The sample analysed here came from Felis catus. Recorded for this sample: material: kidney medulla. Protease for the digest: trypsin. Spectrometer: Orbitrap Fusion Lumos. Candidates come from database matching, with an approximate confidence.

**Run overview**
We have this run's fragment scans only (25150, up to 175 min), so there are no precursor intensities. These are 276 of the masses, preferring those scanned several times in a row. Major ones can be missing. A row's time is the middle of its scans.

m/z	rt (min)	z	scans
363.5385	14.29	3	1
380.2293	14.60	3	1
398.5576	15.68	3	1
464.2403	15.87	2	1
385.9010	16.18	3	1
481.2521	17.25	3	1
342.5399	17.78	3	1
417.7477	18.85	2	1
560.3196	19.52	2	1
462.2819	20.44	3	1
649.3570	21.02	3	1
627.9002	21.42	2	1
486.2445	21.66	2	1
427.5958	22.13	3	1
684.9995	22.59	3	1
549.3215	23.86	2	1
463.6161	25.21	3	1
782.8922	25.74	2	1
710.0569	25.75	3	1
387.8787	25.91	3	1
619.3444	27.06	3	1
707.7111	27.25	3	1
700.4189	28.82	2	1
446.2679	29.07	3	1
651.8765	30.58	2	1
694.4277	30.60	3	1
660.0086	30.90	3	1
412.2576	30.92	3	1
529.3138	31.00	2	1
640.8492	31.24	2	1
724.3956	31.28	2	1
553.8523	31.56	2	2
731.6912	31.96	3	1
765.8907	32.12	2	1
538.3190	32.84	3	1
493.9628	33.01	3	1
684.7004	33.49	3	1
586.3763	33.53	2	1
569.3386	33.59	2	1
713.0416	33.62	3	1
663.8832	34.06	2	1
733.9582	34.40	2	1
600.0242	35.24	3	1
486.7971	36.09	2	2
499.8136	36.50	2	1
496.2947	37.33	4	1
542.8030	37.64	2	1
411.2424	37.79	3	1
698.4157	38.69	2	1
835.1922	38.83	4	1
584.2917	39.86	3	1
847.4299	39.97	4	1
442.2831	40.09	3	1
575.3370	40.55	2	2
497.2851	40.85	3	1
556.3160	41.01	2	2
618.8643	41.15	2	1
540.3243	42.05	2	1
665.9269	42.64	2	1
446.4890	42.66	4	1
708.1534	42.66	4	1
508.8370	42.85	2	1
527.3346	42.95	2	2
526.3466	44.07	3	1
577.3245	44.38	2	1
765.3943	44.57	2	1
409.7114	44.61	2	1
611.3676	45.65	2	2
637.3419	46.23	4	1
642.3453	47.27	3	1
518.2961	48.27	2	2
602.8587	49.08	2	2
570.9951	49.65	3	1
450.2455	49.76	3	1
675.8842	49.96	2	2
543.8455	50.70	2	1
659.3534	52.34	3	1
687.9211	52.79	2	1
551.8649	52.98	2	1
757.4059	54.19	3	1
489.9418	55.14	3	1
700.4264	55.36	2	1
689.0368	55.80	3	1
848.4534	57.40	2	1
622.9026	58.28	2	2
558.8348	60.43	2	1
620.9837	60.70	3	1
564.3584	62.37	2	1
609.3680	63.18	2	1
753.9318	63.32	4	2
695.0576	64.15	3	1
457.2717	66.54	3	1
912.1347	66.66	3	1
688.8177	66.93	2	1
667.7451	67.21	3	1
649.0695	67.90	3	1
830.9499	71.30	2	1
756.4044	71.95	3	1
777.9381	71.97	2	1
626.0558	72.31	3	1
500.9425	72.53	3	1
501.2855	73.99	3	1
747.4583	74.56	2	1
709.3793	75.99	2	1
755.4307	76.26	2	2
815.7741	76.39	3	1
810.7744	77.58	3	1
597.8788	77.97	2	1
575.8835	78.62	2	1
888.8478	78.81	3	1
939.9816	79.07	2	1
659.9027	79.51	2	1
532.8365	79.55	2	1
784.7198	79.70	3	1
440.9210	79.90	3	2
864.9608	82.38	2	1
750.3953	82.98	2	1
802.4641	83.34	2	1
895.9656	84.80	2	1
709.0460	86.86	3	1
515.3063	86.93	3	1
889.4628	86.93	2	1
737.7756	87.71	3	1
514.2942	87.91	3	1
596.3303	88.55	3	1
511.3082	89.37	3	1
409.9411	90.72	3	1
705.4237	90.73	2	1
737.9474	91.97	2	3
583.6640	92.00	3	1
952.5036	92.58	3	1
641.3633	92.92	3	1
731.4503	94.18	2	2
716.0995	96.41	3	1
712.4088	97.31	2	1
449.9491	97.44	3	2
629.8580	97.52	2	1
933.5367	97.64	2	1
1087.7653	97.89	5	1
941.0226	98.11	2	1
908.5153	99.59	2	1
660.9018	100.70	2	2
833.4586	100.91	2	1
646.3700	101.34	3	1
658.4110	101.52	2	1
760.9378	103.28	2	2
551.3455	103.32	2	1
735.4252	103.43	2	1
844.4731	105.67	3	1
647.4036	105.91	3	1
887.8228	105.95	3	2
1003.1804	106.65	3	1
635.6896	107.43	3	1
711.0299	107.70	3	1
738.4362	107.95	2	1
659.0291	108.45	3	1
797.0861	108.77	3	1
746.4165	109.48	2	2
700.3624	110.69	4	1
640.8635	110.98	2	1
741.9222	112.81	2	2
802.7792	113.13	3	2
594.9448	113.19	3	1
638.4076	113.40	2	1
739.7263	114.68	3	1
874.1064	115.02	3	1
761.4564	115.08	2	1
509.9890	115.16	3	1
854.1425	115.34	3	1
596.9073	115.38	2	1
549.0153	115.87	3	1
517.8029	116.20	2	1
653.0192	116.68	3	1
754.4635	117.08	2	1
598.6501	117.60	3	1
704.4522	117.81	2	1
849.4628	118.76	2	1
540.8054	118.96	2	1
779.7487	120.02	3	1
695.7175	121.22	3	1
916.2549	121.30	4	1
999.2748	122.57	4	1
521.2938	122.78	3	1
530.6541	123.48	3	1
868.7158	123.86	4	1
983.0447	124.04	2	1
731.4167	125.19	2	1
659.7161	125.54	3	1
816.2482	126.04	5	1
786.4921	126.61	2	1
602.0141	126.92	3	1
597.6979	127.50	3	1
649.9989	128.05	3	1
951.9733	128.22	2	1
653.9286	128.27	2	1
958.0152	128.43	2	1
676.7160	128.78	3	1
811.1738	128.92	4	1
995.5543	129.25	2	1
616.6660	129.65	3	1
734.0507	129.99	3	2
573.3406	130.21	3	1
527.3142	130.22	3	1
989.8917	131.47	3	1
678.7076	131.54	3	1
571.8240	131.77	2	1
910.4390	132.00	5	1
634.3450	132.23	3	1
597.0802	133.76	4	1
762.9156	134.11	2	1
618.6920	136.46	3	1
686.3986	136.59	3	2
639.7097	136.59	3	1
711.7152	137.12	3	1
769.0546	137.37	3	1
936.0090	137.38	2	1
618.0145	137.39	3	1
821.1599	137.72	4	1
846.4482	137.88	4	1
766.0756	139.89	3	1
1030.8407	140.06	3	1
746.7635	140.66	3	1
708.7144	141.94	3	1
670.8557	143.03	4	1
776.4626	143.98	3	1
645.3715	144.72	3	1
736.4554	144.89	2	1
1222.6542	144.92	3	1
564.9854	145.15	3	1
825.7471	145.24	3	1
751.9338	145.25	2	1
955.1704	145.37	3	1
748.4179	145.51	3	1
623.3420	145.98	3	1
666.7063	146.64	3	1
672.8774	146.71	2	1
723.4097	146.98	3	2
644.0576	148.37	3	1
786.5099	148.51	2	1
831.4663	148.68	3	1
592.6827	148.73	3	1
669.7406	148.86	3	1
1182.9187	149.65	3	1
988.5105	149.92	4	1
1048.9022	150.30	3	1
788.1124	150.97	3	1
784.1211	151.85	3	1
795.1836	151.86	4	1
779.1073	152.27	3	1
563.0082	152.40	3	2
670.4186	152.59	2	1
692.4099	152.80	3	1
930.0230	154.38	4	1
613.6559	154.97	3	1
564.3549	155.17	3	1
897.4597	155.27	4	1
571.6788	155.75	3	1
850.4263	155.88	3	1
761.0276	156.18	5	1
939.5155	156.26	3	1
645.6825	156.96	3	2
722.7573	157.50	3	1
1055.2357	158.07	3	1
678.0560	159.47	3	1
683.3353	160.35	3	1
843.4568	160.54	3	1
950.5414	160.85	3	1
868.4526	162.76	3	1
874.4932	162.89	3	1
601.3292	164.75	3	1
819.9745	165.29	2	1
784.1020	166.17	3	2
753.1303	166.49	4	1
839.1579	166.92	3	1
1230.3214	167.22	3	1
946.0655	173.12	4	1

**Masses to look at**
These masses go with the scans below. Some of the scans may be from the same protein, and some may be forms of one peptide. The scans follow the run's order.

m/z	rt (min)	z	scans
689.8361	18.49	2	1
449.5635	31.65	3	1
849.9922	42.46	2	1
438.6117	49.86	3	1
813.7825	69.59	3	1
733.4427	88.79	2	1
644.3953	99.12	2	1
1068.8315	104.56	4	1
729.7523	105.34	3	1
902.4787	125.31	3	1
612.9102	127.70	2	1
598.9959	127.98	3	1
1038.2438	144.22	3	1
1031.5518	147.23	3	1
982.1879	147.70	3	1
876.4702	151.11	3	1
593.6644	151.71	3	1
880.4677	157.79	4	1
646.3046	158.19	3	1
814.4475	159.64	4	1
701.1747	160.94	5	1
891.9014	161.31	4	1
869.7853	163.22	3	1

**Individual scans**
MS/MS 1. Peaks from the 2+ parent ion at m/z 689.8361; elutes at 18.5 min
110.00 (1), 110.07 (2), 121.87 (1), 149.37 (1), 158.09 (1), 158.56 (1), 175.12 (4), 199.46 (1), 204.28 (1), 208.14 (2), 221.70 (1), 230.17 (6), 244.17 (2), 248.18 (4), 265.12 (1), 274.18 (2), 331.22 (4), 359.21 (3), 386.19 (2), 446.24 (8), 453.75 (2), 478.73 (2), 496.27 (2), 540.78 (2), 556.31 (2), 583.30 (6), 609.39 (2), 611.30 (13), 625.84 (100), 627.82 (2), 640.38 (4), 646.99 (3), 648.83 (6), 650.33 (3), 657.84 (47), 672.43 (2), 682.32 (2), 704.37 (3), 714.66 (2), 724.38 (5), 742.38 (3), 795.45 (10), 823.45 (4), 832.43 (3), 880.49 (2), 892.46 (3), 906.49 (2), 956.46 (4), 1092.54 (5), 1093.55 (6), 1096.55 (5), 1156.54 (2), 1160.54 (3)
Sequences that fit:
1. [TMT6plex]-EHDLVM[Oxidation]SM[Oxidation]R (highly likely)
Annotated peaks: 110.07 imm. H, 158.09 y1-NH3, 175.12 y1, 230.17 whole tag, 331.22 a1, 359.21 b1, 496.27 b2, 583.30 a3, 611.30 b3, 657.84 prec-CH4SO++, 704.37 y6-CH4SO, 724.38 b4, 795.45 a5, 823.45 b5, 906.49 b6-CH4SO, 956.46 y8-CH4SO

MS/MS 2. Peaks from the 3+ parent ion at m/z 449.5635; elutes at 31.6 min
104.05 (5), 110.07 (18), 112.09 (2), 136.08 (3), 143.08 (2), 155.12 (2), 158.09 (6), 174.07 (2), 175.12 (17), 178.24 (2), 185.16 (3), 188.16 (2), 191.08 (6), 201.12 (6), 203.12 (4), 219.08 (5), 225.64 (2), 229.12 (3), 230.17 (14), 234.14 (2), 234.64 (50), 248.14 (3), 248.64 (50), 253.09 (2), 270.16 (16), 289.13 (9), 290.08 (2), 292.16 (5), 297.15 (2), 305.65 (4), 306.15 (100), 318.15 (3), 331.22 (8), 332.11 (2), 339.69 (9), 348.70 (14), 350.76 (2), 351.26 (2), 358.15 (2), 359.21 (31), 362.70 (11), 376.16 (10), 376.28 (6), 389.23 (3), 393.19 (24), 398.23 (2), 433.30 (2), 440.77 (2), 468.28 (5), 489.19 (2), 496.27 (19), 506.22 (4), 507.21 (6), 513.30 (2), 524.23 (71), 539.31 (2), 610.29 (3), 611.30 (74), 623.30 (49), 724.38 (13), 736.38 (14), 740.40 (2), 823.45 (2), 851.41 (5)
Relative to scan 1, the neutral mass is about 31.99 Da lighter. Shared peaks include scan 1's b1, b2, b3, b4, b5 and y1.
Sequences that fit:
1. [TMT6plex]-EHDLVMSMR (almost certain)
Annotated peaks: 104.05 imm. M, 110.07 imm. H, 112.09 imm. R-NH3, 158.09 y1-NH3, 175.12 y1, 191.08 int(MS-CO), 201.12 int(DL-CO), 219.08 int(MS), 229.12 int(DL), 230.17 whole tag, 248.64 b2++, 253.09 int(HD), 289.13 y2-NH3, 297.15 b3-H2O++, 306.15 b3++, 318.15 int(VMS), 331.22 a1, 359.21 b1, 362.70 b4++, 376.16 y3-NH3, 393.19 y3, 468.28 a2, 496.27 b2, 506.22 y4-H2O, 507.21 y4-NH3, 524.23 y4, 611.30 b3, 623.30 y5, 724.38 b4, 736.38 y6, 823.45 b5, 851.41 y7

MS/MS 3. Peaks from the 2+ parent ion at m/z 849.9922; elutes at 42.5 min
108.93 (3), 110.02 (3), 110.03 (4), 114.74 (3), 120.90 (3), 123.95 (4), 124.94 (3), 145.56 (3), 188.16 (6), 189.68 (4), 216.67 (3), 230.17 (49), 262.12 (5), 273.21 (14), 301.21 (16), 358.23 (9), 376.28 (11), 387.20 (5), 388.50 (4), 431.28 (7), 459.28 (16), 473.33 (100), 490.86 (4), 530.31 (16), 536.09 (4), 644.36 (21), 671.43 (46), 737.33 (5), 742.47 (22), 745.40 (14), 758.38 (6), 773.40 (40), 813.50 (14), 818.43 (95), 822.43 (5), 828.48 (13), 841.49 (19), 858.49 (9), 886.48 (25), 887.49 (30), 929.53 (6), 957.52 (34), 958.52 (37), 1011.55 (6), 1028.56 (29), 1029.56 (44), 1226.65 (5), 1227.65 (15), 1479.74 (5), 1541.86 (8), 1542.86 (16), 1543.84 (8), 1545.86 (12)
Sequences that fit:
1. [TMT6plex]-AGTANELAAPTPK[TMT6plex] (almost certain)
Annotated peaks: 230.17 whole tag, 273.21 a1, 301.21 b1, 358.23 b2, 376.28 y1, 431.28 a3, 459.28 b3, 473.33 y2, 530.31 b4, 644.36 b5, 671.43 y4, 742.47 y5, 745.40 a6, 773.40 b6, 813.50 y6, 841.49 prec-NH3++, 858.49 a7, 886.48 b7, 929.53 a8, 957.52 b8, 958.52 b8 13C, 1028.56 b9, 1226.65 b11

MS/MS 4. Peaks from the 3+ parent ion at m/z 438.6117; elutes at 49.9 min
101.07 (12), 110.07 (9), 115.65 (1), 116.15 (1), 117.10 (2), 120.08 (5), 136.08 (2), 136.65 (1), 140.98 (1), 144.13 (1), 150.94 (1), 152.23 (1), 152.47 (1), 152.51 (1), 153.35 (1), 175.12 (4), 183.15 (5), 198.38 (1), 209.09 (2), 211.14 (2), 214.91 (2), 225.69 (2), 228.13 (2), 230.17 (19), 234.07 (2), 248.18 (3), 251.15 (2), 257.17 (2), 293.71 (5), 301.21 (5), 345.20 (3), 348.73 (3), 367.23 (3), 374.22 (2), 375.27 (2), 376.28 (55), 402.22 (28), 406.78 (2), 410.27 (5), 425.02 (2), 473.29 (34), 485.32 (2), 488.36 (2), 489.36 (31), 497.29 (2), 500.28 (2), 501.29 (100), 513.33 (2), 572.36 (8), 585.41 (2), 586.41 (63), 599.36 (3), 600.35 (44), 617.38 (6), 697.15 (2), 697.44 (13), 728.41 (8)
Sequences that fit:
1. [TMT6plex]-DGVVQPLK[TMT6plex] (almost certain)
Annotated peaks: 101.07 imm. Q, 183.15 int(PL-CO), 211.14 int(PL), 228.13 int(VQ), 230.17 whole tag, 293.71 y3++, 345.20 b1, 374.22 a2, 376.28 y1, 402.22 b2, 473.29 a3, 489.36 y2, 501.29 b3, 572.36 a4, 586.41 y3, 600.35 b4, 697.44 y4-NH3, 728.41 b5

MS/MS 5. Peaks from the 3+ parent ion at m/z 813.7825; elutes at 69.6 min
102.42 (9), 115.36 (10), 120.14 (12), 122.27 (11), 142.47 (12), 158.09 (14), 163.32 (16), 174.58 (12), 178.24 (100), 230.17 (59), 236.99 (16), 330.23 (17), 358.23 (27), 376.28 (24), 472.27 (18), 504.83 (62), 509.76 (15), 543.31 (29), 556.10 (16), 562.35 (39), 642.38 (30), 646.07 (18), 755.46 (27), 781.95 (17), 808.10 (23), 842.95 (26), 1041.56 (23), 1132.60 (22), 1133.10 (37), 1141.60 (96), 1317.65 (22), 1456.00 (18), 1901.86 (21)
Sequences that fit:
1. [TMT6plex]-QNAVLSEETDDFK[TMT6plex]QK[TMT6plex] (almost certain)
Annotated peaks: 230.17 whole tag, 330.23 a1, 358.23 b1, 376.28 y1, 472.27 b2, 504.83 y4++, 543.31 b3, 562.35 y5++, 642.38 b4, 755.46 b5, 808.10 prec-NH3+++, 842.95 y10++, 1041.56 y14++

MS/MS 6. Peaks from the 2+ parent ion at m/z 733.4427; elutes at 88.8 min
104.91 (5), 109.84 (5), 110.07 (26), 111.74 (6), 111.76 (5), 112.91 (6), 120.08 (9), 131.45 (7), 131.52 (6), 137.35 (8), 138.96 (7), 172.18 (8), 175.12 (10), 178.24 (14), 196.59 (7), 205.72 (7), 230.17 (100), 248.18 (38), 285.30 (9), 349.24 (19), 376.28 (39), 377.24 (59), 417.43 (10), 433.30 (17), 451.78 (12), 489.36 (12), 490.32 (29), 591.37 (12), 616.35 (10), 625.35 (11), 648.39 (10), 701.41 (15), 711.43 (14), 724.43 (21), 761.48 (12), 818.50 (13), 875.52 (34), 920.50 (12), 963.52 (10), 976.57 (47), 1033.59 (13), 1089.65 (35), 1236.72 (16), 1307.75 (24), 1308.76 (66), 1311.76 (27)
Sequences that fit:
1. [TMT6plex]-FITGGGTGLGK[TMT6plex] (almost certain)
Annotated peaks: 120.08 imm. F, 230.17 whole tag, 349.24 a1, 376.28 y1, 377.24 b1, 433.30 y2, 490.32 b2, 591.37 b3, 648.39 b4, 724.43 prec-H2O++, 761.48 y6, 818.50 y7, 875.52 y8, 920.50 b8, 976.57 y9, 1033.59 b9, 1089.65 y10

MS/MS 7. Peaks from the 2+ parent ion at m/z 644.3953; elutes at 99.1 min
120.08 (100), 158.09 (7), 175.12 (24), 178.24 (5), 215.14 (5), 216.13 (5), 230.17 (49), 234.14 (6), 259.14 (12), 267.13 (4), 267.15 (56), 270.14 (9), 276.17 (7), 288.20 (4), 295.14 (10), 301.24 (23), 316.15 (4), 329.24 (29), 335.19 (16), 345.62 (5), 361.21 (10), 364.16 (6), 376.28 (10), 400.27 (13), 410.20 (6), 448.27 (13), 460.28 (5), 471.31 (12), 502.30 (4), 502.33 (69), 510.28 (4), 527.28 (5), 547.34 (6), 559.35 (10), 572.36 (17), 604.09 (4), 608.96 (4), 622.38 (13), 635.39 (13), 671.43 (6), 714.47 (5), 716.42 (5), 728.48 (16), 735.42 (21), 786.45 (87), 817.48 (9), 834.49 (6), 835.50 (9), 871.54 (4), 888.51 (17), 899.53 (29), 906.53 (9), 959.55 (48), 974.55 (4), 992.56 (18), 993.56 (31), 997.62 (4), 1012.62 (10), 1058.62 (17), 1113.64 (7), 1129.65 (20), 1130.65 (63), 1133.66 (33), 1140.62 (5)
Sequences that fit:
1. [TMT6plex]-VAATVDLITR (almost certain)
Annotated peaks: 158.09 y1-NH3, 175.12 y1, 215.14 int(IT), 230.17 whole tag, 259.14 y2-NH3, 276.17 y2, 301.24 a1, 316.15 int(TVD), 329.24 b1, 400.27 b2, 471.31 b3, 502.33 y4, 572.36 b4, 635.39 prec-H2O++, 671.43 b5, 716.42 y6, 786.45 b6, 817.48 y7, 871.54 a7, 888.51 y8, 899.53 b7, 959.55 y9, 1012.62 b8

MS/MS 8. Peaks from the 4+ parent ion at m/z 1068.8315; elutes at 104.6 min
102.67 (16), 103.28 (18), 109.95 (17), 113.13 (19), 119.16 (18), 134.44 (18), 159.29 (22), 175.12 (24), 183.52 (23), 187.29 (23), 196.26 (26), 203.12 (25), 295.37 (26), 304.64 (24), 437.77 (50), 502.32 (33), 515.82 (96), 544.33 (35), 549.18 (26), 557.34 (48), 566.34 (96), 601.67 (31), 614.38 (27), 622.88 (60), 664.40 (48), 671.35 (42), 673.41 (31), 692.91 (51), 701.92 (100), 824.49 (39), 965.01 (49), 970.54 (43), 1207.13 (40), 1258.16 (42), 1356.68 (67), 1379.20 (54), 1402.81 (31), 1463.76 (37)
Sequences that fit: not identified

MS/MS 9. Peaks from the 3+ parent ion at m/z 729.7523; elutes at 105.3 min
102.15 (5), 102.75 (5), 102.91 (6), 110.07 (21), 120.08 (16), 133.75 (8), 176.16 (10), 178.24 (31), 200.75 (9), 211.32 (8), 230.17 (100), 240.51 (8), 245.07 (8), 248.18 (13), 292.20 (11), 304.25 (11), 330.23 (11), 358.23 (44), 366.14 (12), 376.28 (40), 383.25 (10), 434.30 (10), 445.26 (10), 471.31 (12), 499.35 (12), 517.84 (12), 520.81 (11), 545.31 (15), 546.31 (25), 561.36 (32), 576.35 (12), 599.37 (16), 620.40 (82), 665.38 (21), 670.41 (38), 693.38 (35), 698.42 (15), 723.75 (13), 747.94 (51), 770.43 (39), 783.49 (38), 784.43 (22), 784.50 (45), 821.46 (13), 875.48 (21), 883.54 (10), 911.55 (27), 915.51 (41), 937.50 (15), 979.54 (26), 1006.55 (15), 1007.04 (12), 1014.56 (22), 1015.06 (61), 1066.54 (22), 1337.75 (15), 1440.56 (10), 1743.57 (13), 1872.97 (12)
Sequences that fit:
1. [TMT6plex]-QSTFPFESGK[TMT6plex]PFK[TMT6plex] (almost certain)
Annotated peaks: 120.08 imm. F, 230.17 whole tag, 330.23 a1, 358.23 b1, 376.28 y1, 445.26 b2, 517.84 y5++, 546.31 b3, 561.36 y6++, 599.37 int(SGK[TMT6plex]P), 620.40 y3, 665.38 a4, 693.38 b4, 723.75 prec-H2O+++, 747.94 y9++, 784.43 b10++, 875.48 int(PFESGK[TMT6plex]), 915.51 y12++, 937.50 b6, 1066.54 b7

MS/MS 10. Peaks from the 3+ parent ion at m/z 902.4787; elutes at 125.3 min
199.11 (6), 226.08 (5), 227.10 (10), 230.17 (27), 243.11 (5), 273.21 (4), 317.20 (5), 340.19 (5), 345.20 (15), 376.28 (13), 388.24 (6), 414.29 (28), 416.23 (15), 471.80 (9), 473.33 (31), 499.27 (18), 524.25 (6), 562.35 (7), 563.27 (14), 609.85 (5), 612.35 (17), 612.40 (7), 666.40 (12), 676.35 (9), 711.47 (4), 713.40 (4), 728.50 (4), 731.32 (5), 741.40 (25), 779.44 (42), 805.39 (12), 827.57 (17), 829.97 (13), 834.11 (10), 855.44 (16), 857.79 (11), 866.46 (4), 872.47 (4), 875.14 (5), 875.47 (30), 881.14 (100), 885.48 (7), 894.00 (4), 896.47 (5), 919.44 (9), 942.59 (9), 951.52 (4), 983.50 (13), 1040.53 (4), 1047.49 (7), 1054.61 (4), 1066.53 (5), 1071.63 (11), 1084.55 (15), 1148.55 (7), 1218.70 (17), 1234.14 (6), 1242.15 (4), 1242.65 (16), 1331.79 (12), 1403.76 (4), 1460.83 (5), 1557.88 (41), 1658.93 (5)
Sequences that fit:
1. [TMT6plex]-DAM[Oxidation]LENQTPELFEDVVRPK[TMT6plex] (almost certain)
Annotated peaks: 199.11 int(TP), 227.10 int(PE), 230.17 whole tag, 243.11 int(NQ), 317.20 a1, 340.19 int(PEL), 345.20 b1, 376.28 y1, 388.24 a2, 414.29 y5++, 416.23 b2, 471.80 y6++, 473.33 y2, 499.27 b3-CH4SO, 563.27 b3, 609.85 y8++, 612.35 b4-CH4SO, 612.40 y3-NH3, 666.40 y9++, 676.35 b4, 711.47 y4-NH3, 728.50 y4, 731.32 int(PELFED), 741.40 b5-CH4SO, 779.44 y11++, 805.39 b5, 827.57 y5, 829.97 y12++, 855.44 b6-CH4SO, 881.14 prec-CH4SO+++, 885.48 y13-NH3++, 894.00 y13++, 896.47 prec-H2O+++, 919.44 b6, 942.59 y6, 983.50 b7-CH4SO, 1047.49 b7, 1054.61 y7-NH3, 1071.63 y7, 1084.55 b8-CH4SO, 1148.55 b8, 1218.70 y8, 1331.79 y9, 1460.83 y10, 1557.88 y11, 1658.93 y12

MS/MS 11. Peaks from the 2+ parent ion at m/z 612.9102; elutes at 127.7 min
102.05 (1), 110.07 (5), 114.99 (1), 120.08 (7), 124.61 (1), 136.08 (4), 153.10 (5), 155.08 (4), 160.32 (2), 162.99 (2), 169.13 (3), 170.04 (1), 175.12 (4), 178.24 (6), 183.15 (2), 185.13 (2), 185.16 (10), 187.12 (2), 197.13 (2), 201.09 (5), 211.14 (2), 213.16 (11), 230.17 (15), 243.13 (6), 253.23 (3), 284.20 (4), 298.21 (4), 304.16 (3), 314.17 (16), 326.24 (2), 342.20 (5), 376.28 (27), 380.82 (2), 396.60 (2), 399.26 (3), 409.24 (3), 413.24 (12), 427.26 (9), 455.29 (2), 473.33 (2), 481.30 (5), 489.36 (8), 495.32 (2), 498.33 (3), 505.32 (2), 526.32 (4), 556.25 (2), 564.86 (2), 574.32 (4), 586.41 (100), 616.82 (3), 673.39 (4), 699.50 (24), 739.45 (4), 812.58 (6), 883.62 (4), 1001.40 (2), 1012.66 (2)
Sequences that fit:
1. VLEALLPLK[TMT6plex] (almost certain)
Annotated peaks: 102.05 imm. E, 183.15 int(LP-CO), 185.13 int(AL), 185.16 a2, 201.09 int(EA), 211.14 int(LP), 213.16 b2, 230.17 whole tag, 243.13 int(LE), 298.21 int(ALL), 314.17 int(LEA), 342.20 b3, 376.28 y1, 413.24 b4, 427.26 int(LEAL), 489.36 y2, 498.33 a5, 526.32 b5, 586.41 y3, 699.50 y4, 812.58 y5, 883.62 y6, 1012.66 y7

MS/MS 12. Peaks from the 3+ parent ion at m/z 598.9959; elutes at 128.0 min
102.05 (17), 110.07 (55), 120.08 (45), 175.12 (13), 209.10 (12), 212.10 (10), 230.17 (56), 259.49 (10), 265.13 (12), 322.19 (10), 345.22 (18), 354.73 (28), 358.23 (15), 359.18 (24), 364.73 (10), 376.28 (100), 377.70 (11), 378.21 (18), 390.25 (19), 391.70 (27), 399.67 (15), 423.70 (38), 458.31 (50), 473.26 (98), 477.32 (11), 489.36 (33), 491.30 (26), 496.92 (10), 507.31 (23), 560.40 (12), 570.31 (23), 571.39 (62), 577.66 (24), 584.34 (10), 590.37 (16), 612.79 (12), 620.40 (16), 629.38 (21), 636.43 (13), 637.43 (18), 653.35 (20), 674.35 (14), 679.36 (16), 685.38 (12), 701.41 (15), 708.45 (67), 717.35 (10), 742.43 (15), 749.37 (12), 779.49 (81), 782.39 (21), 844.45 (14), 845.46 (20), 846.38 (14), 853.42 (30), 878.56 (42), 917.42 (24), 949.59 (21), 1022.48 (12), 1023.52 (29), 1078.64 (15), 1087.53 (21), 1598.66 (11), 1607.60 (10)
Sequences that fit:
1. [TMT6plex]-QDPM[Oxidation]EAVAHILGIR (almost certain)
Annotated peaks: 102.05 imm. E, 110.07 imm. H, 175.12 y1, 209.10 int(AH), 230.17 whole tag, 322.19 int(AHI), 345.22 y3, 354.73 y6++, 358.23 b1, 390.25 y7++, 458.31 y4, 473.26 b2, 570.31 b3, 571.39 y5, 577.66 prec-CH4SO+++, 653.35 b4-CH4SO, 708.45 y6, 717.35 b4, 779.49 y7, 782.39 b5-CH4SO, 846.38 b5, 853.42 b6-CH4SO, 878.56 y8, 917.42 b6, 949.59 y9, 1023.52 b8-CH4SO, 1078.64 y10, 1087.53 b8

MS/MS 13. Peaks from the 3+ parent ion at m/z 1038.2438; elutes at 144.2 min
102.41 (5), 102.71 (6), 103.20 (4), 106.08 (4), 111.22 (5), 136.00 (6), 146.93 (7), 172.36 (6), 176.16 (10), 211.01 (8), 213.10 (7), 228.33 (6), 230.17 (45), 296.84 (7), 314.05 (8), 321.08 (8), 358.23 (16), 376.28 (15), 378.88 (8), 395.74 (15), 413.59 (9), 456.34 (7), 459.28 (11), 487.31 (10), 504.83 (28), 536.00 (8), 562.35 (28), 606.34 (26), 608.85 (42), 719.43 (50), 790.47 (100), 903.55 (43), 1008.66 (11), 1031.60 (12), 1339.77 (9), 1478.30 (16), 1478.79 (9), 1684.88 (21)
Against scan 5, the neutral mass is about 673.38 Da heavier. Shared peaks include scan 5's b1, y1, y4++ and y5++.
Sequences that fit:
1. [TMT6plex]-QTFLALQNAVLSEETDDFK[TMT6plex]QK[TMT6plex] (almost certain)
Annotated peaks: 230.17 whole tag, 358.23 b1, 376.28 y1, 459.28 b2, 487.31 y2-NH3, 504.83 y4++, 562.35 y5++, 606.34 b3, 719.43 b4, 790.47 b5, 903.55 b6, 1008.66 y4, 1339.77 y7, 1684.88 y10

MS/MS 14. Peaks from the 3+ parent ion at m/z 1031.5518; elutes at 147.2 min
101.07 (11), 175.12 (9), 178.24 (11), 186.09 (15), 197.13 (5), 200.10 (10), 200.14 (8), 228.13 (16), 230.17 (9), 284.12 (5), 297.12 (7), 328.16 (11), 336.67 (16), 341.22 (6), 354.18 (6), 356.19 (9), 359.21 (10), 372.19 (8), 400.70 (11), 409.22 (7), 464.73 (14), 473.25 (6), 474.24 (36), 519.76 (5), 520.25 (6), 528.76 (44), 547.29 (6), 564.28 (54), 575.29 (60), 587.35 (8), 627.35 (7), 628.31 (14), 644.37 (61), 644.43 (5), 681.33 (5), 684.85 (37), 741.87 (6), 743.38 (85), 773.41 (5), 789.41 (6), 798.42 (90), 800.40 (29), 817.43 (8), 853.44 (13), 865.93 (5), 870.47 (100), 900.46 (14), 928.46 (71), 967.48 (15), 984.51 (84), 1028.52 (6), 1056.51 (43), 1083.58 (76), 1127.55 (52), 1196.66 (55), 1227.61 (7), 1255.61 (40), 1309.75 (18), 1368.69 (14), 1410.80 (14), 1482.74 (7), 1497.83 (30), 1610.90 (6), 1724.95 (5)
Sequences that fit:
1. [TMT6plex]-EDTPAGQQAQLNLSTLLVNPEGPTLTR (almost certain)
Annotated peaks: 101.07 imm. Q, 175.12 y1, 186.09 int(GQ), 200.10 int(QA), 200.14 int(LN-CO), 228.13 int(LN), 230.17 whole tag, 284.12 int(PEG), 328.16 int(QQA), 341.22 int(LNL), 354.18 int(PAGQ), 356.19 int(QLN), 359.21 b1, 474.24 b2, 547.29 a3, 575.29 b3, 587.35 y5, 627.35 y6-NH3, 644.37 y6, 743.38 b5, 773.41 y7, 800.40 b6, 853.44 y8-NH3, 870.47 y8, 900.46 a7, 928.46 b7, 967.48 y9-NH3, 984.51 y9, 1028.52 a8, 1056.51 b8, 1083.58 y10, 1127.55 b9, 1196.66 y11, 1227.61 a10, 1255.61 b10, 1309.75 y12, 1368.69 b11, 1410.80 y13, 1482.74 b12, 1497.83 y14, 1724.95 y16

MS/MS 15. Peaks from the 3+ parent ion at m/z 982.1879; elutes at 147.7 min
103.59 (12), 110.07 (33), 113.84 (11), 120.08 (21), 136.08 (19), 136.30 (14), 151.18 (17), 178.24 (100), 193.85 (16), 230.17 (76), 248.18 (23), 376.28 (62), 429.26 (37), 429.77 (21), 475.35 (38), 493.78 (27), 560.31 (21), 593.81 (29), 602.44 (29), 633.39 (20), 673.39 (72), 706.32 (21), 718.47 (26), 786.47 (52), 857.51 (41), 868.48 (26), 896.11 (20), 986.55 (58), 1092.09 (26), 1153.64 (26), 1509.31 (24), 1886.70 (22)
Sequences that fit:
1. [TMT6plex]-GC[Carbamidomethyl]LLIAEMSSAGSLATGNYTTAAVK[TMT6plex] (highly likely)
Annotated peaks: 136.08 imm. Y, 230.17 whole tag, 376.28 y1, 475.35 y2, 560.31 b3, 673.39 b4, 718.47 y5, 786.47 b5, 857.51 b6, 986.55 b7, 1153.64 y9

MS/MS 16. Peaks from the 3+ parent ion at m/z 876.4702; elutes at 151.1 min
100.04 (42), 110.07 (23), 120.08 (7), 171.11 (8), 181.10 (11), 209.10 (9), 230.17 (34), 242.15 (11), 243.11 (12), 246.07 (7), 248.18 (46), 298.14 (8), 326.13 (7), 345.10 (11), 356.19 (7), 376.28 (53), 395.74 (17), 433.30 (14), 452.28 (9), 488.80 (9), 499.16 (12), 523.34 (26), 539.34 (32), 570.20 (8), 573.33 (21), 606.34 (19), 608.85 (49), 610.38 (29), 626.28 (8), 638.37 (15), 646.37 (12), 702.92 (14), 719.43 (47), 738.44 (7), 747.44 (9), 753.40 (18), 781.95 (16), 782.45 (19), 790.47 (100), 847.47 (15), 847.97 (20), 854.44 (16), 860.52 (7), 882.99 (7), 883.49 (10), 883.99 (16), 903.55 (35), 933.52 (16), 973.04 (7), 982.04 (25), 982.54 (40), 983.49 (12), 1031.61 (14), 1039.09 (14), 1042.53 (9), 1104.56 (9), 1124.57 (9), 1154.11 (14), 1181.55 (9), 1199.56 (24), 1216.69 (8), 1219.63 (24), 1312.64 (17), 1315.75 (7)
Relative to scan 13, the neutral mass is about 485.32 Da lighter. The peaks in common include that scan's b3, b4, b5, b6 and y1. Moved by the same mass: scan 13's y4 to 523.34 (y2 here), y7 to 854.44 (y5 here), y10 to 1199.56 (y8 here).
Sequences that fit:
1. [TMT6plex]-QTFLALQNAVLSEETDDFK[TMT6plex] (almost certain)
Annotated peaks: 120.08 imm. F, 230.17 whole tag, 356.19 int(LQN), 376.28 y1, 523.34 y2, 606.34 b3, 638.37 y3, 719.43 b4, 753.40 y4, 790.47 b5, 854.44 y5, 903.55 b6, 983.49 y6, 1031.61 b7, 1181.55 y8-H2O, 1199.56 y8, 1216.69 b9, 1312.64 y9, 1315.75 b10

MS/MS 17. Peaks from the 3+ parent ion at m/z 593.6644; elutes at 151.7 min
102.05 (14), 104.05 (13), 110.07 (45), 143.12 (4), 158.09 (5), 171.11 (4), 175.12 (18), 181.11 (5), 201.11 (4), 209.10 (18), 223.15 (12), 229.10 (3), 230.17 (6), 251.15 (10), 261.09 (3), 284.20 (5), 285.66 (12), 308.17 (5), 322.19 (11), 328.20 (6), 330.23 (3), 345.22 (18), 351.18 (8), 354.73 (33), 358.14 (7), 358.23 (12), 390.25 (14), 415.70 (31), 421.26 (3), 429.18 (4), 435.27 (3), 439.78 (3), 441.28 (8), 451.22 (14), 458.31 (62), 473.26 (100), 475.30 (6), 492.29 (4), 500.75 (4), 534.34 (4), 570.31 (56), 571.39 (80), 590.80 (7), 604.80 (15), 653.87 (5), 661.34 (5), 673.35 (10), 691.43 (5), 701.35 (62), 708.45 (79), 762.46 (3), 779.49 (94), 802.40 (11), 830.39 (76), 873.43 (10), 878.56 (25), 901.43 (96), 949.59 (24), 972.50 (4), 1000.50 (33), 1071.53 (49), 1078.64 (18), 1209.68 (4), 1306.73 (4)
Against scan 12, this peptide measures about 15.99 Da lighter. Shared peaks include scan 12's y5, y6, y6++, y7, y7++, y8, y9 and y10. Moved by the same mass: scan 12's b4 to 701.35, b5 to 830.39, b6 to 901.43, b8 to 1071.53.
Sequences that fit:
1. [TMT6plex]-QDPMEAVAHILGIR (almost certain)
Annotated peaks: 102.05 imm. E, 104.05 imm. M, 110.07 imm. H, 143.12 int(AV-CO), 158.09 y1-NH3, 171.11 int(AV), 175.12 y1, 181.11 int(AH-CO), 201.11 int(PM-CO), 209.10 int(AH), 223.15 int(HI-CO), 229.10 int(PM), 230.17 whole tag, 251.15 int(HI), 261.09 int(ME), 284.20 int(ILG), 308.17 int(VAH), 322.19 int(AHI), 328.20 y3-NH3, 330.23 a1, 345.22 y3, 354.73 y6++, 358.14 int(PME), 358.23 b1, 390.25 y7++, 421.26 int(VAHI), 429.18 int(PMEA), 435.27 int(AHIL), 439.78 y8++, 441.28 y4-NH3, 458.31 y4, 473.26 b2, 475.30 y9++, 570.31 b3, 571.39 y5, 604.80 b9++, 653.87 y12++, 661.34 b10++, 673.35 a4, 691.43 y6-NH3, 701.35 b4, 708.45 y6, 762.46 y7-NH3, 779.49 y7, 802.40 a5, 830.39 b5, 873.43 a6, 878.56 y8, 901.43 b6, 949.59 y9, 972.50 a7, 1000.50 b7, 1071.53 b8, 1078.64 y10, 1209.68 y11, 1306.73 y12

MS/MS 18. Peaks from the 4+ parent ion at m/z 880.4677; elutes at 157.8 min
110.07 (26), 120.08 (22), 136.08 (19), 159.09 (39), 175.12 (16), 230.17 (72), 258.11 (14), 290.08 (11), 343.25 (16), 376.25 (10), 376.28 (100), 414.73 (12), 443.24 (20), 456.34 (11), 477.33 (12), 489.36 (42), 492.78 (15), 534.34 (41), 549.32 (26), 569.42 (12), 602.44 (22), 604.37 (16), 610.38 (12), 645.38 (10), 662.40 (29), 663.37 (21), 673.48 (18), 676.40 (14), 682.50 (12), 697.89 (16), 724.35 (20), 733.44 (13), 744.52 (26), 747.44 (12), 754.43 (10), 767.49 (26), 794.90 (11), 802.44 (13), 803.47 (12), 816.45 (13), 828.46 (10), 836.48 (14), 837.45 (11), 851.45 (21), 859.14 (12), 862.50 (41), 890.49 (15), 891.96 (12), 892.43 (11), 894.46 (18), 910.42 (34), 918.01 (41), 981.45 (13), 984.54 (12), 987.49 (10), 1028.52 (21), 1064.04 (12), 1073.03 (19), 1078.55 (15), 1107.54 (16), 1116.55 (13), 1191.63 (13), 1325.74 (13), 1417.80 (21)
Sequences that fit:
1. [TMT6plex]-NVTFHGVLLDSLM[Oxidation]DEGGNSWQEVAALLK[TMT6plex] as its M+1 isotope (almost certain)
Annotated peaks: 110.07 imm. H, 120.08 imm. F, 159.09 imm. W, 230.17 whole tag, 258.11 int(QE), 376.28 y1, 414.73 b5++, 443.24 b6++, 489.36 y2, 492.78 b7++, 549.32 b8++, 602.44 y3, 663.37 b10++, 673.48 y4, 697.89 b11-H2O++, 744.52 y5, 754.43 b12-H2O++, 828.46 b5, 894.46 b14++, 984.54 b7, 987.49 b16++, 1073.03 b18++, 1107.54 b19-H2O++, 1116.55 b19++, 1325.74 b10

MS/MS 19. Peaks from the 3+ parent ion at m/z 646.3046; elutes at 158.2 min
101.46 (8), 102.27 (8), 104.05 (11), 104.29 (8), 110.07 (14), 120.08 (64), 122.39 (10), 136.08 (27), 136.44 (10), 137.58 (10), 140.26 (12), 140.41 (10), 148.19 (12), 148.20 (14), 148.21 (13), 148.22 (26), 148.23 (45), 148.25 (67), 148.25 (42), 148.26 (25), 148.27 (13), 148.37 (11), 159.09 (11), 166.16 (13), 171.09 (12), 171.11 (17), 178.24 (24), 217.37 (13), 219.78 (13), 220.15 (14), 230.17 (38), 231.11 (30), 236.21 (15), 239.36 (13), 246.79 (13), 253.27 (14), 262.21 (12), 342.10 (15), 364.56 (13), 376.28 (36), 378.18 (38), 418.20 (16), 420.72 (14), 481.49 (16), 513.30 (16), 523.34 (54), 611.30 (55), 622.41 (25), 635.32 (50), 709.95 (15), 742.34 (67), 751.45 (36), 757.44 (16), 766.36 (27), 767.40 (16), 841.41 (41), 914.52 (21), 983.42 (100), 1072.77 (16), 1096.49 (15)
Sequences that fit:
1. [TMT6plex]-FEEMC[Carbamidomethyl]GLVMGMFTR (highly likely)
Annotated peaks: 104.05 imm. M, 120.08 imm. F, 230.17 whole tag, 611.30 y5, 635.32 b3, 742.34 y6, 766.36 b4, 841.41 y7, 983.42 b6, 1096.49 b7

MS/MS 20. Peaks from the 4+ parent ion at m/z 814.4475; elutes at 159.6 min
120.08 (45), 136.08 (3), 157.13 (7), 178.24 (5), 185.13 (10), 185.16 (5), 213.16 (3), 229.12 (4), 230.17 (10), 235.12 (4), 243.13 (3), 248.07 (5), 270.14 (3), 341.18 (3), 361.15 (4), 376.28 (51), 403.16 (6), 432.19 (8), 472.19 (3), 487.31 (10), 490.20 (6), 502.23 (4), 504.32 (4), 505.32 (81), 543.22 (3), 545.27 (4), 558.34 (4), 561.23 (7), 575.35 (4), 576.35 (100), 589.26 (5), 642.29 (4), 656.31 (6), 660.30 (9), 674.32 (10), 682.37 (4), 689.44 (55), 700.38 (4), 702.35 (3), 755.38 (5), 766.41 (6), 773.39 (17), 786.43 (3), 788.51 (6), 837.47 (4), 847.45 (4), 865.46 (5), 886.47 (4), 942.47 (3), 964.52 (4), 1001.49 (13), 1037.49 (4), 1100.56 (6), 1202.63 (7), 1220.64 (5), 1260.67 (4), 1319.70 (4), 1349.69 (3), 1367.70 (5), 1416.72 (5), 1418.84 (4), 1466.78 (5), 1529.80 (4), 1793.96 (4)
Sequences that fit:
1. IASC[Carbamidomethyl]LEVLDVFLNQPHPVLSSFVLAEK[TMT6plex] (almost certain)
Annotated peaks: 120.08 imm. F, 157.13 a2, 185.13 b2, 185.16 int(VL-CO), 213.16 int(VL), 229.12 int(EV), 230.17 whole tag, 235.12 int(PH), 243.13 int(LE), 248.07 int(SC[Carbamidomethyl]), 361.15 int(SC[Carbamidomethyl]L), 376.28 y1, 403.16 int(C[Carbamidomethyl]LE), 432.19 b4, 487.31 y2-H2O, 490.20 int(SC[Carbamidomethyl]LE), 502.23 int(C[Carbamidomethyl]LEV), 505.32 y2, 545.27 b5, 558.34 y3-H2O, 576.35 y3, 656.31 b6-H2O, 674.32 b6, 689.44 y4, 755.38 b7-H2O, 773.39 b7, 788.51 y5, 886.47 b8, 1001.49 b9, 1100.56 b10, 1418.84 y11

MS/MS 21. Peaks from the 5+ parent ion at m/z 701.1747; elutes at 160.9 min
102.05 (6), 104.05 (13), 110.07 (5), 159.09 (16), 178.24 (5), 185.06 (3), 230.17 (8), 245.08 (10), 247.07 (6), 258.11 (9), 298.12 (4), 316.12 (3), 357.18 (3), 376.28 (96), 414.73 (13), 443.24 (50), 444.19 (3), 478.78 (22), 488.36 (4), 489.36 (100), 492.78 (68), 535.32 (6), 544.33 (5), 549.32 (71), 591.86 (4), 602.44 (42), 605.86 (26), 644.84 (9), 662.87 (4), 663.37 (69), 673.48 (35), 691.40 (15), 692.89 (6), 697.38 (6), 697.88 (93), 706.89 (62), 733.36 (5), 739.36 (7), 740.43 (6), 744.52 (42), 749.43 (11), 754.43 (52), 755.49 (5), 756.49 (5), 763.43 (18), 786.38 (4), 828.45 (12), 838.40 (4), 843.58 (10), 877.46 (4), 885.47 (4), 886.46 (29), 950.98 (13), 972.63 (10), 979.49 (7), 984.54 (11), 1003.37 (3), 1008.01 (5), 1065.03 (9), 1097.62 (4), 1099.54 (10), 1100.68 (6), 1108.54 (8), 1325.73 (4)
Sequences that fit:
1. [TMT6plex]-NVTFHGVLLDSLMDEGGNSWQEVAALLK[TMT6plex] (almost certain)
Annotated peaks: 102.05 imm. E, 104.05 imm. M, 110.07 imm. H, 159.09 imm. W, 230.17 whole tag, 245.08 int(DE), 247.07 int(MD), 258.11 int(QE), 316.12 int(GGNS), 357.18 int(QEV), 376.28 y1, 414.73 b5++, 443.24 b6++, 444.19 int(WQE), 489.36 y2, 492.78 b7++, 544.33 b3, 549.32 b8++, 602.44 y3, 605.86 b9++, 663.37 b10++, 673.48 y4, 691.40 b4, 697.88 b11-H2O++, 706.89 b11++, 744.52 y5, 754.43 b12-H2O++, 763.43 b12++, 828.45 b5, 843.58 y6, 877.46 b14-H2O++, 885.47 b6, 886.46 b14++, 950.98 b15++, 972.63 y7, 979.49 b16++, 984.54 b7, 1008.01 b17++, 1065.03 b18++, 1097.62 b8, 1099.54 b19-H2O++, 1100.68 y8, 1108.54 b19++, 1325.73 b10

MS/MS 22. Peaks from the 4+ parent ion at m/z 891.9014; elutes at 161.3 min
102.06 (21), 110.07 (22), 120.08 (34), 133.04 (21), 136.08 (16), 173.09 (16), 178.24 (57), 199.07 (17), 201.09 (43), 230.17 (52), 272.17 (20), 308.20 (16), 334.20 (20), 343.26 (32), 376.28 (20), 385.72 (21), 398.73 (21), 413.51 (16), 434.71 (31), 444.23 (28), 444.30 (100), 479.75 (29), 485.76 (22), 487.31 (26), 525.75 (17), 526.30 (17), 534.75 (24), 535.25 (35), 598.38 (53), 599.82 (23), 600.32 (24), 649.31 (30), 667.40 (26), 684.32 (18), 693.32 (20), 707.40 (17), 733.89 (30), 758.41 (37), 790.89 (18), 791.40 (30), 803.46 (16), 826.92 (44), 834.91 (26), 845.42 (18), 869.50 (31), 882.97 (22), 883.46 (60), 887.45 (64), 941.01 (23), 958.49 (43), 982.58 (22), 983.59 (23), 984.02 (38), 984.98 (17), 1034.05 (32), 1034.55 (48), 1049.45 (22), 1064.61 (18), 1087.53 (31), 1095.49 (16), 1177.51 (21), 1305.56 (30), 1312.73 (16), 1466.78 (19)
Sequences that fit:
1. [TMT6plex]-LTPGC[Carbamidomethyl]EAEAEAEAM[Oxidation]C[Carbamidomethyl]FFVQQFTDMEHNR as its M+1 isotope (highly likely)
Annotated peaks: 102.06 imm. E, 110.07 imm. H, 120.08 imm. F, 133.04 imm. C(cam), 230.17 whole tag, 343.26 b1, 444.30 b2, 598.38 b4, 758.41 b5, 887.45 b6, 958.49 b7, 1049.45 y8, 1087.53 b8, 1177.51 y9, 1305.56 y10

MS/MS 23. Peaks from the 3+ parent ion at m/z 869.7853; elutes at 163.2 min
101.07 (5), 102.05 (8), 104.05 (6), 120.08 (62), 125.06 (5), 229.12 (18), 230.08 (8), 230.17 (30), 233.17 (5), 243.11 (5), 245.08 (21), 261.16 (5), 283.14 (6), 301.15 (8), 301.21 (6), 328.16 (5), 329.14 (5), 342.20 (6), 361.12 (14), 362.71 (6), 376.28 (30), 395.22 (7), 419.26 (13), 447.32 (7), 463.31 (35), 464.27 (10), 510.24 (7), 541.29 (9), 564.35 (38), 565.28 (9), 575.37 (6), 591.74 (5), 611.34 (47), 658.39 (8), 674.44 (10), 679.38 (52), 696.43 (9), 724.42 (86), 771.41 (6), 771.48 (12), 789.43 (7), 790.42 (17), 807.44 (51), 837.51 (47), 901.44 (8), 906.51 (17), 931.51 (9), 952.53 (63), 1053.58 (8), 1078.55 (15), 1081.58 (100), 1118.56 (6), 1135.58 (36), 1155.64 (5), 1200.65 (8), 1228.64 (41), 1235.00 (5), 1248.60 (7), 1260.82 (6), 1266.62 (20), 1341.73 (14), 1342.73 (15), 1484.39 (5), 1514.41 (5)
Sequences that fit:
1. [TMT6plex]-AYFILDEFLMGGDVQDTSK[TMT6plex] (almost certain)
Annotated peaks: 101.07 imm. Q, 102.05 imm. E, 104.05 imm. M, 120.08 imm. F, 229.12 int(LD), 230.08 int(GGD), 230.17 whole tag, 233.17 int(FI-CO), 245.08 int(DE), 261.16 int(FI), 301.21 b1, 329.14 int(GGDV), 342.20 int(ILD), 361.12 int(MGGD), 376.28 y1, 395.22 y5-H2O++, 463.31 y2, 464.27 b2, 564.35 y3, 611.34 b3, 679.38 y4, 696.43 a4, 724.42 b4, 789.43 y5-H2O, 790.42 y5-NH3, 807.44 y5, 837.51 b5, 906.51 y6, 952.53 b6, 1053.58 a7, 1078.55 y8, 1081.58 b7, 1118.56 y9-NH3, 1135.58 y9, 1200.65 a8, 1228.64 b8, 1248.60 y10-H2O, 1266.62 y10, 1341.73 b9, 1342.73 b9 13C

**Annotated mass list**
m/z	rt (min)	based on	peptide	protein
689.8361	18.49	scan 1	[TMT6plex]-EHDLVM[Oxidation]SM[Oxidation]R	FASN
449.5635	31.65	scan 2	[TMT6plex]-EHDLVMSMR	FASN
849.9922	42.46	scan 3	[TMT6plex]-AGTANELAAPTPK[TMT6plex]	FASN
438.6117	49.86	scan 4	[TMT6plex]-DGVVQPLK[TMT6plex]	FASN
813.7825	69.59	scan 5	[TMT6plex]-QNAVLSEETDDFK[TMT6plex]QK[TMT6plex]	SPP1
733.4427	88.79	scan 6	[TMT6plex]-FITGGGTGLGK[TMT6plex]	NADK
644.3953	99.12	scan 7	[TMT6plex]-VAATVDLITR	FASN
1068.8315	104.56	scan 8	unknown	-
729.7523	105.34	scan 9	[TMT6plex]-QSTFPFESGK[TMT6plex]PFK[TMT6plex]	LGALS3
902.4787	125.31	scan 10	[TMT6plex]-DAM[Oxidation]LENQTPELFEDVVRPK[TMT6plex]	FASN
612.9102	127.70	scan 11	VLEALLPLK[TMT6plex]	FASN
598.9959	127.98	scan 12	[TMT6plex]-QDPM[Oxidation]EAVAHILGIR	FASN
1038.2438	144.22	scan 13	[TMT6plex]-QTFLALQNAVLSEETDDFK[TMT6plex]QK[TMT6plex]	SPP1
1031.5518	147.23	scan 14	[TMT6plex]-EDTPAGQQAQLNLSTLLVNPEGPTLTR	FASN
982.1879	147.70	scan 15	[TMT6plex]-GC[Carbamidomethyl]LLIAEMSSAGSLATGNYTTAAVK[TMT6plex]	UMPS
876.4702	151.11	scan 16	[TMT6plex]-QTFLALQNAVLSEETDDFK[TMT6plex]	SPP1
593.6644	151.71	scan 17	[TMT6plex]-QDPMEAVAHILGIR	FASN
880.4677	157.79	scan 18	[TMT6plex]-NVTFHGVLLDSLM[Oxidation]DEGGNSWQEVAALLK[TMT6plex] as its M+1 isotope	FASN
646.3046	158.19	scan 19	[TMT6plex]-FEEMC[Carbamidomethyl]GLVMGMFTR	OGA
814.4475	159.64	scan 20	IASC[Carbamidomethyl]LEVLDVFLNQPHPVLSSFVLAEK[TMT6plex]	FASN
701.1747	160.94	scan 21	[TMT6plex]-NVTFHGVLLDSLMDEGGNSWQEVAALLK[TMT6plex]	FASN
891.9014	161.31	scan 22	[TMT6plex]-LTPGC[Carbamidomethyl]EAEAEAEAM[Oxidation]C[Carbamidomethyl]FFVQQFTDMEHNR as its M+1 isotope	FASN
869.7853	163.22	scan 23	[TMT6plex]-AYFILDEFLMGGDVQDTSK[TMT6plex]	AP complex mu/sigma subunit domain-containing protein (A0ABI7W8T8)

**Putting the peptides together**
- Scans 1, 2, 3, 4, 7, 10, 11, 12, 14, 17, 18, 20, 21 and 22: 11 peptides of Fatty acid synthase (FASN, A0ABI7YDG3). These scans cover residues 1943-1970, 1975-1982, 2132-2150, 2243-2269, 2281-2294, 2325-2333, 2350-2389, 2512-2548 and 2554-2563 of its 2668 residues.
- Scans 5, 13 and 16: 3 peptides of Secreted phosphoprotein 1 (SPP1, A0ABI7YLQ3). These scans cover residues 52-72 of its 299 residues.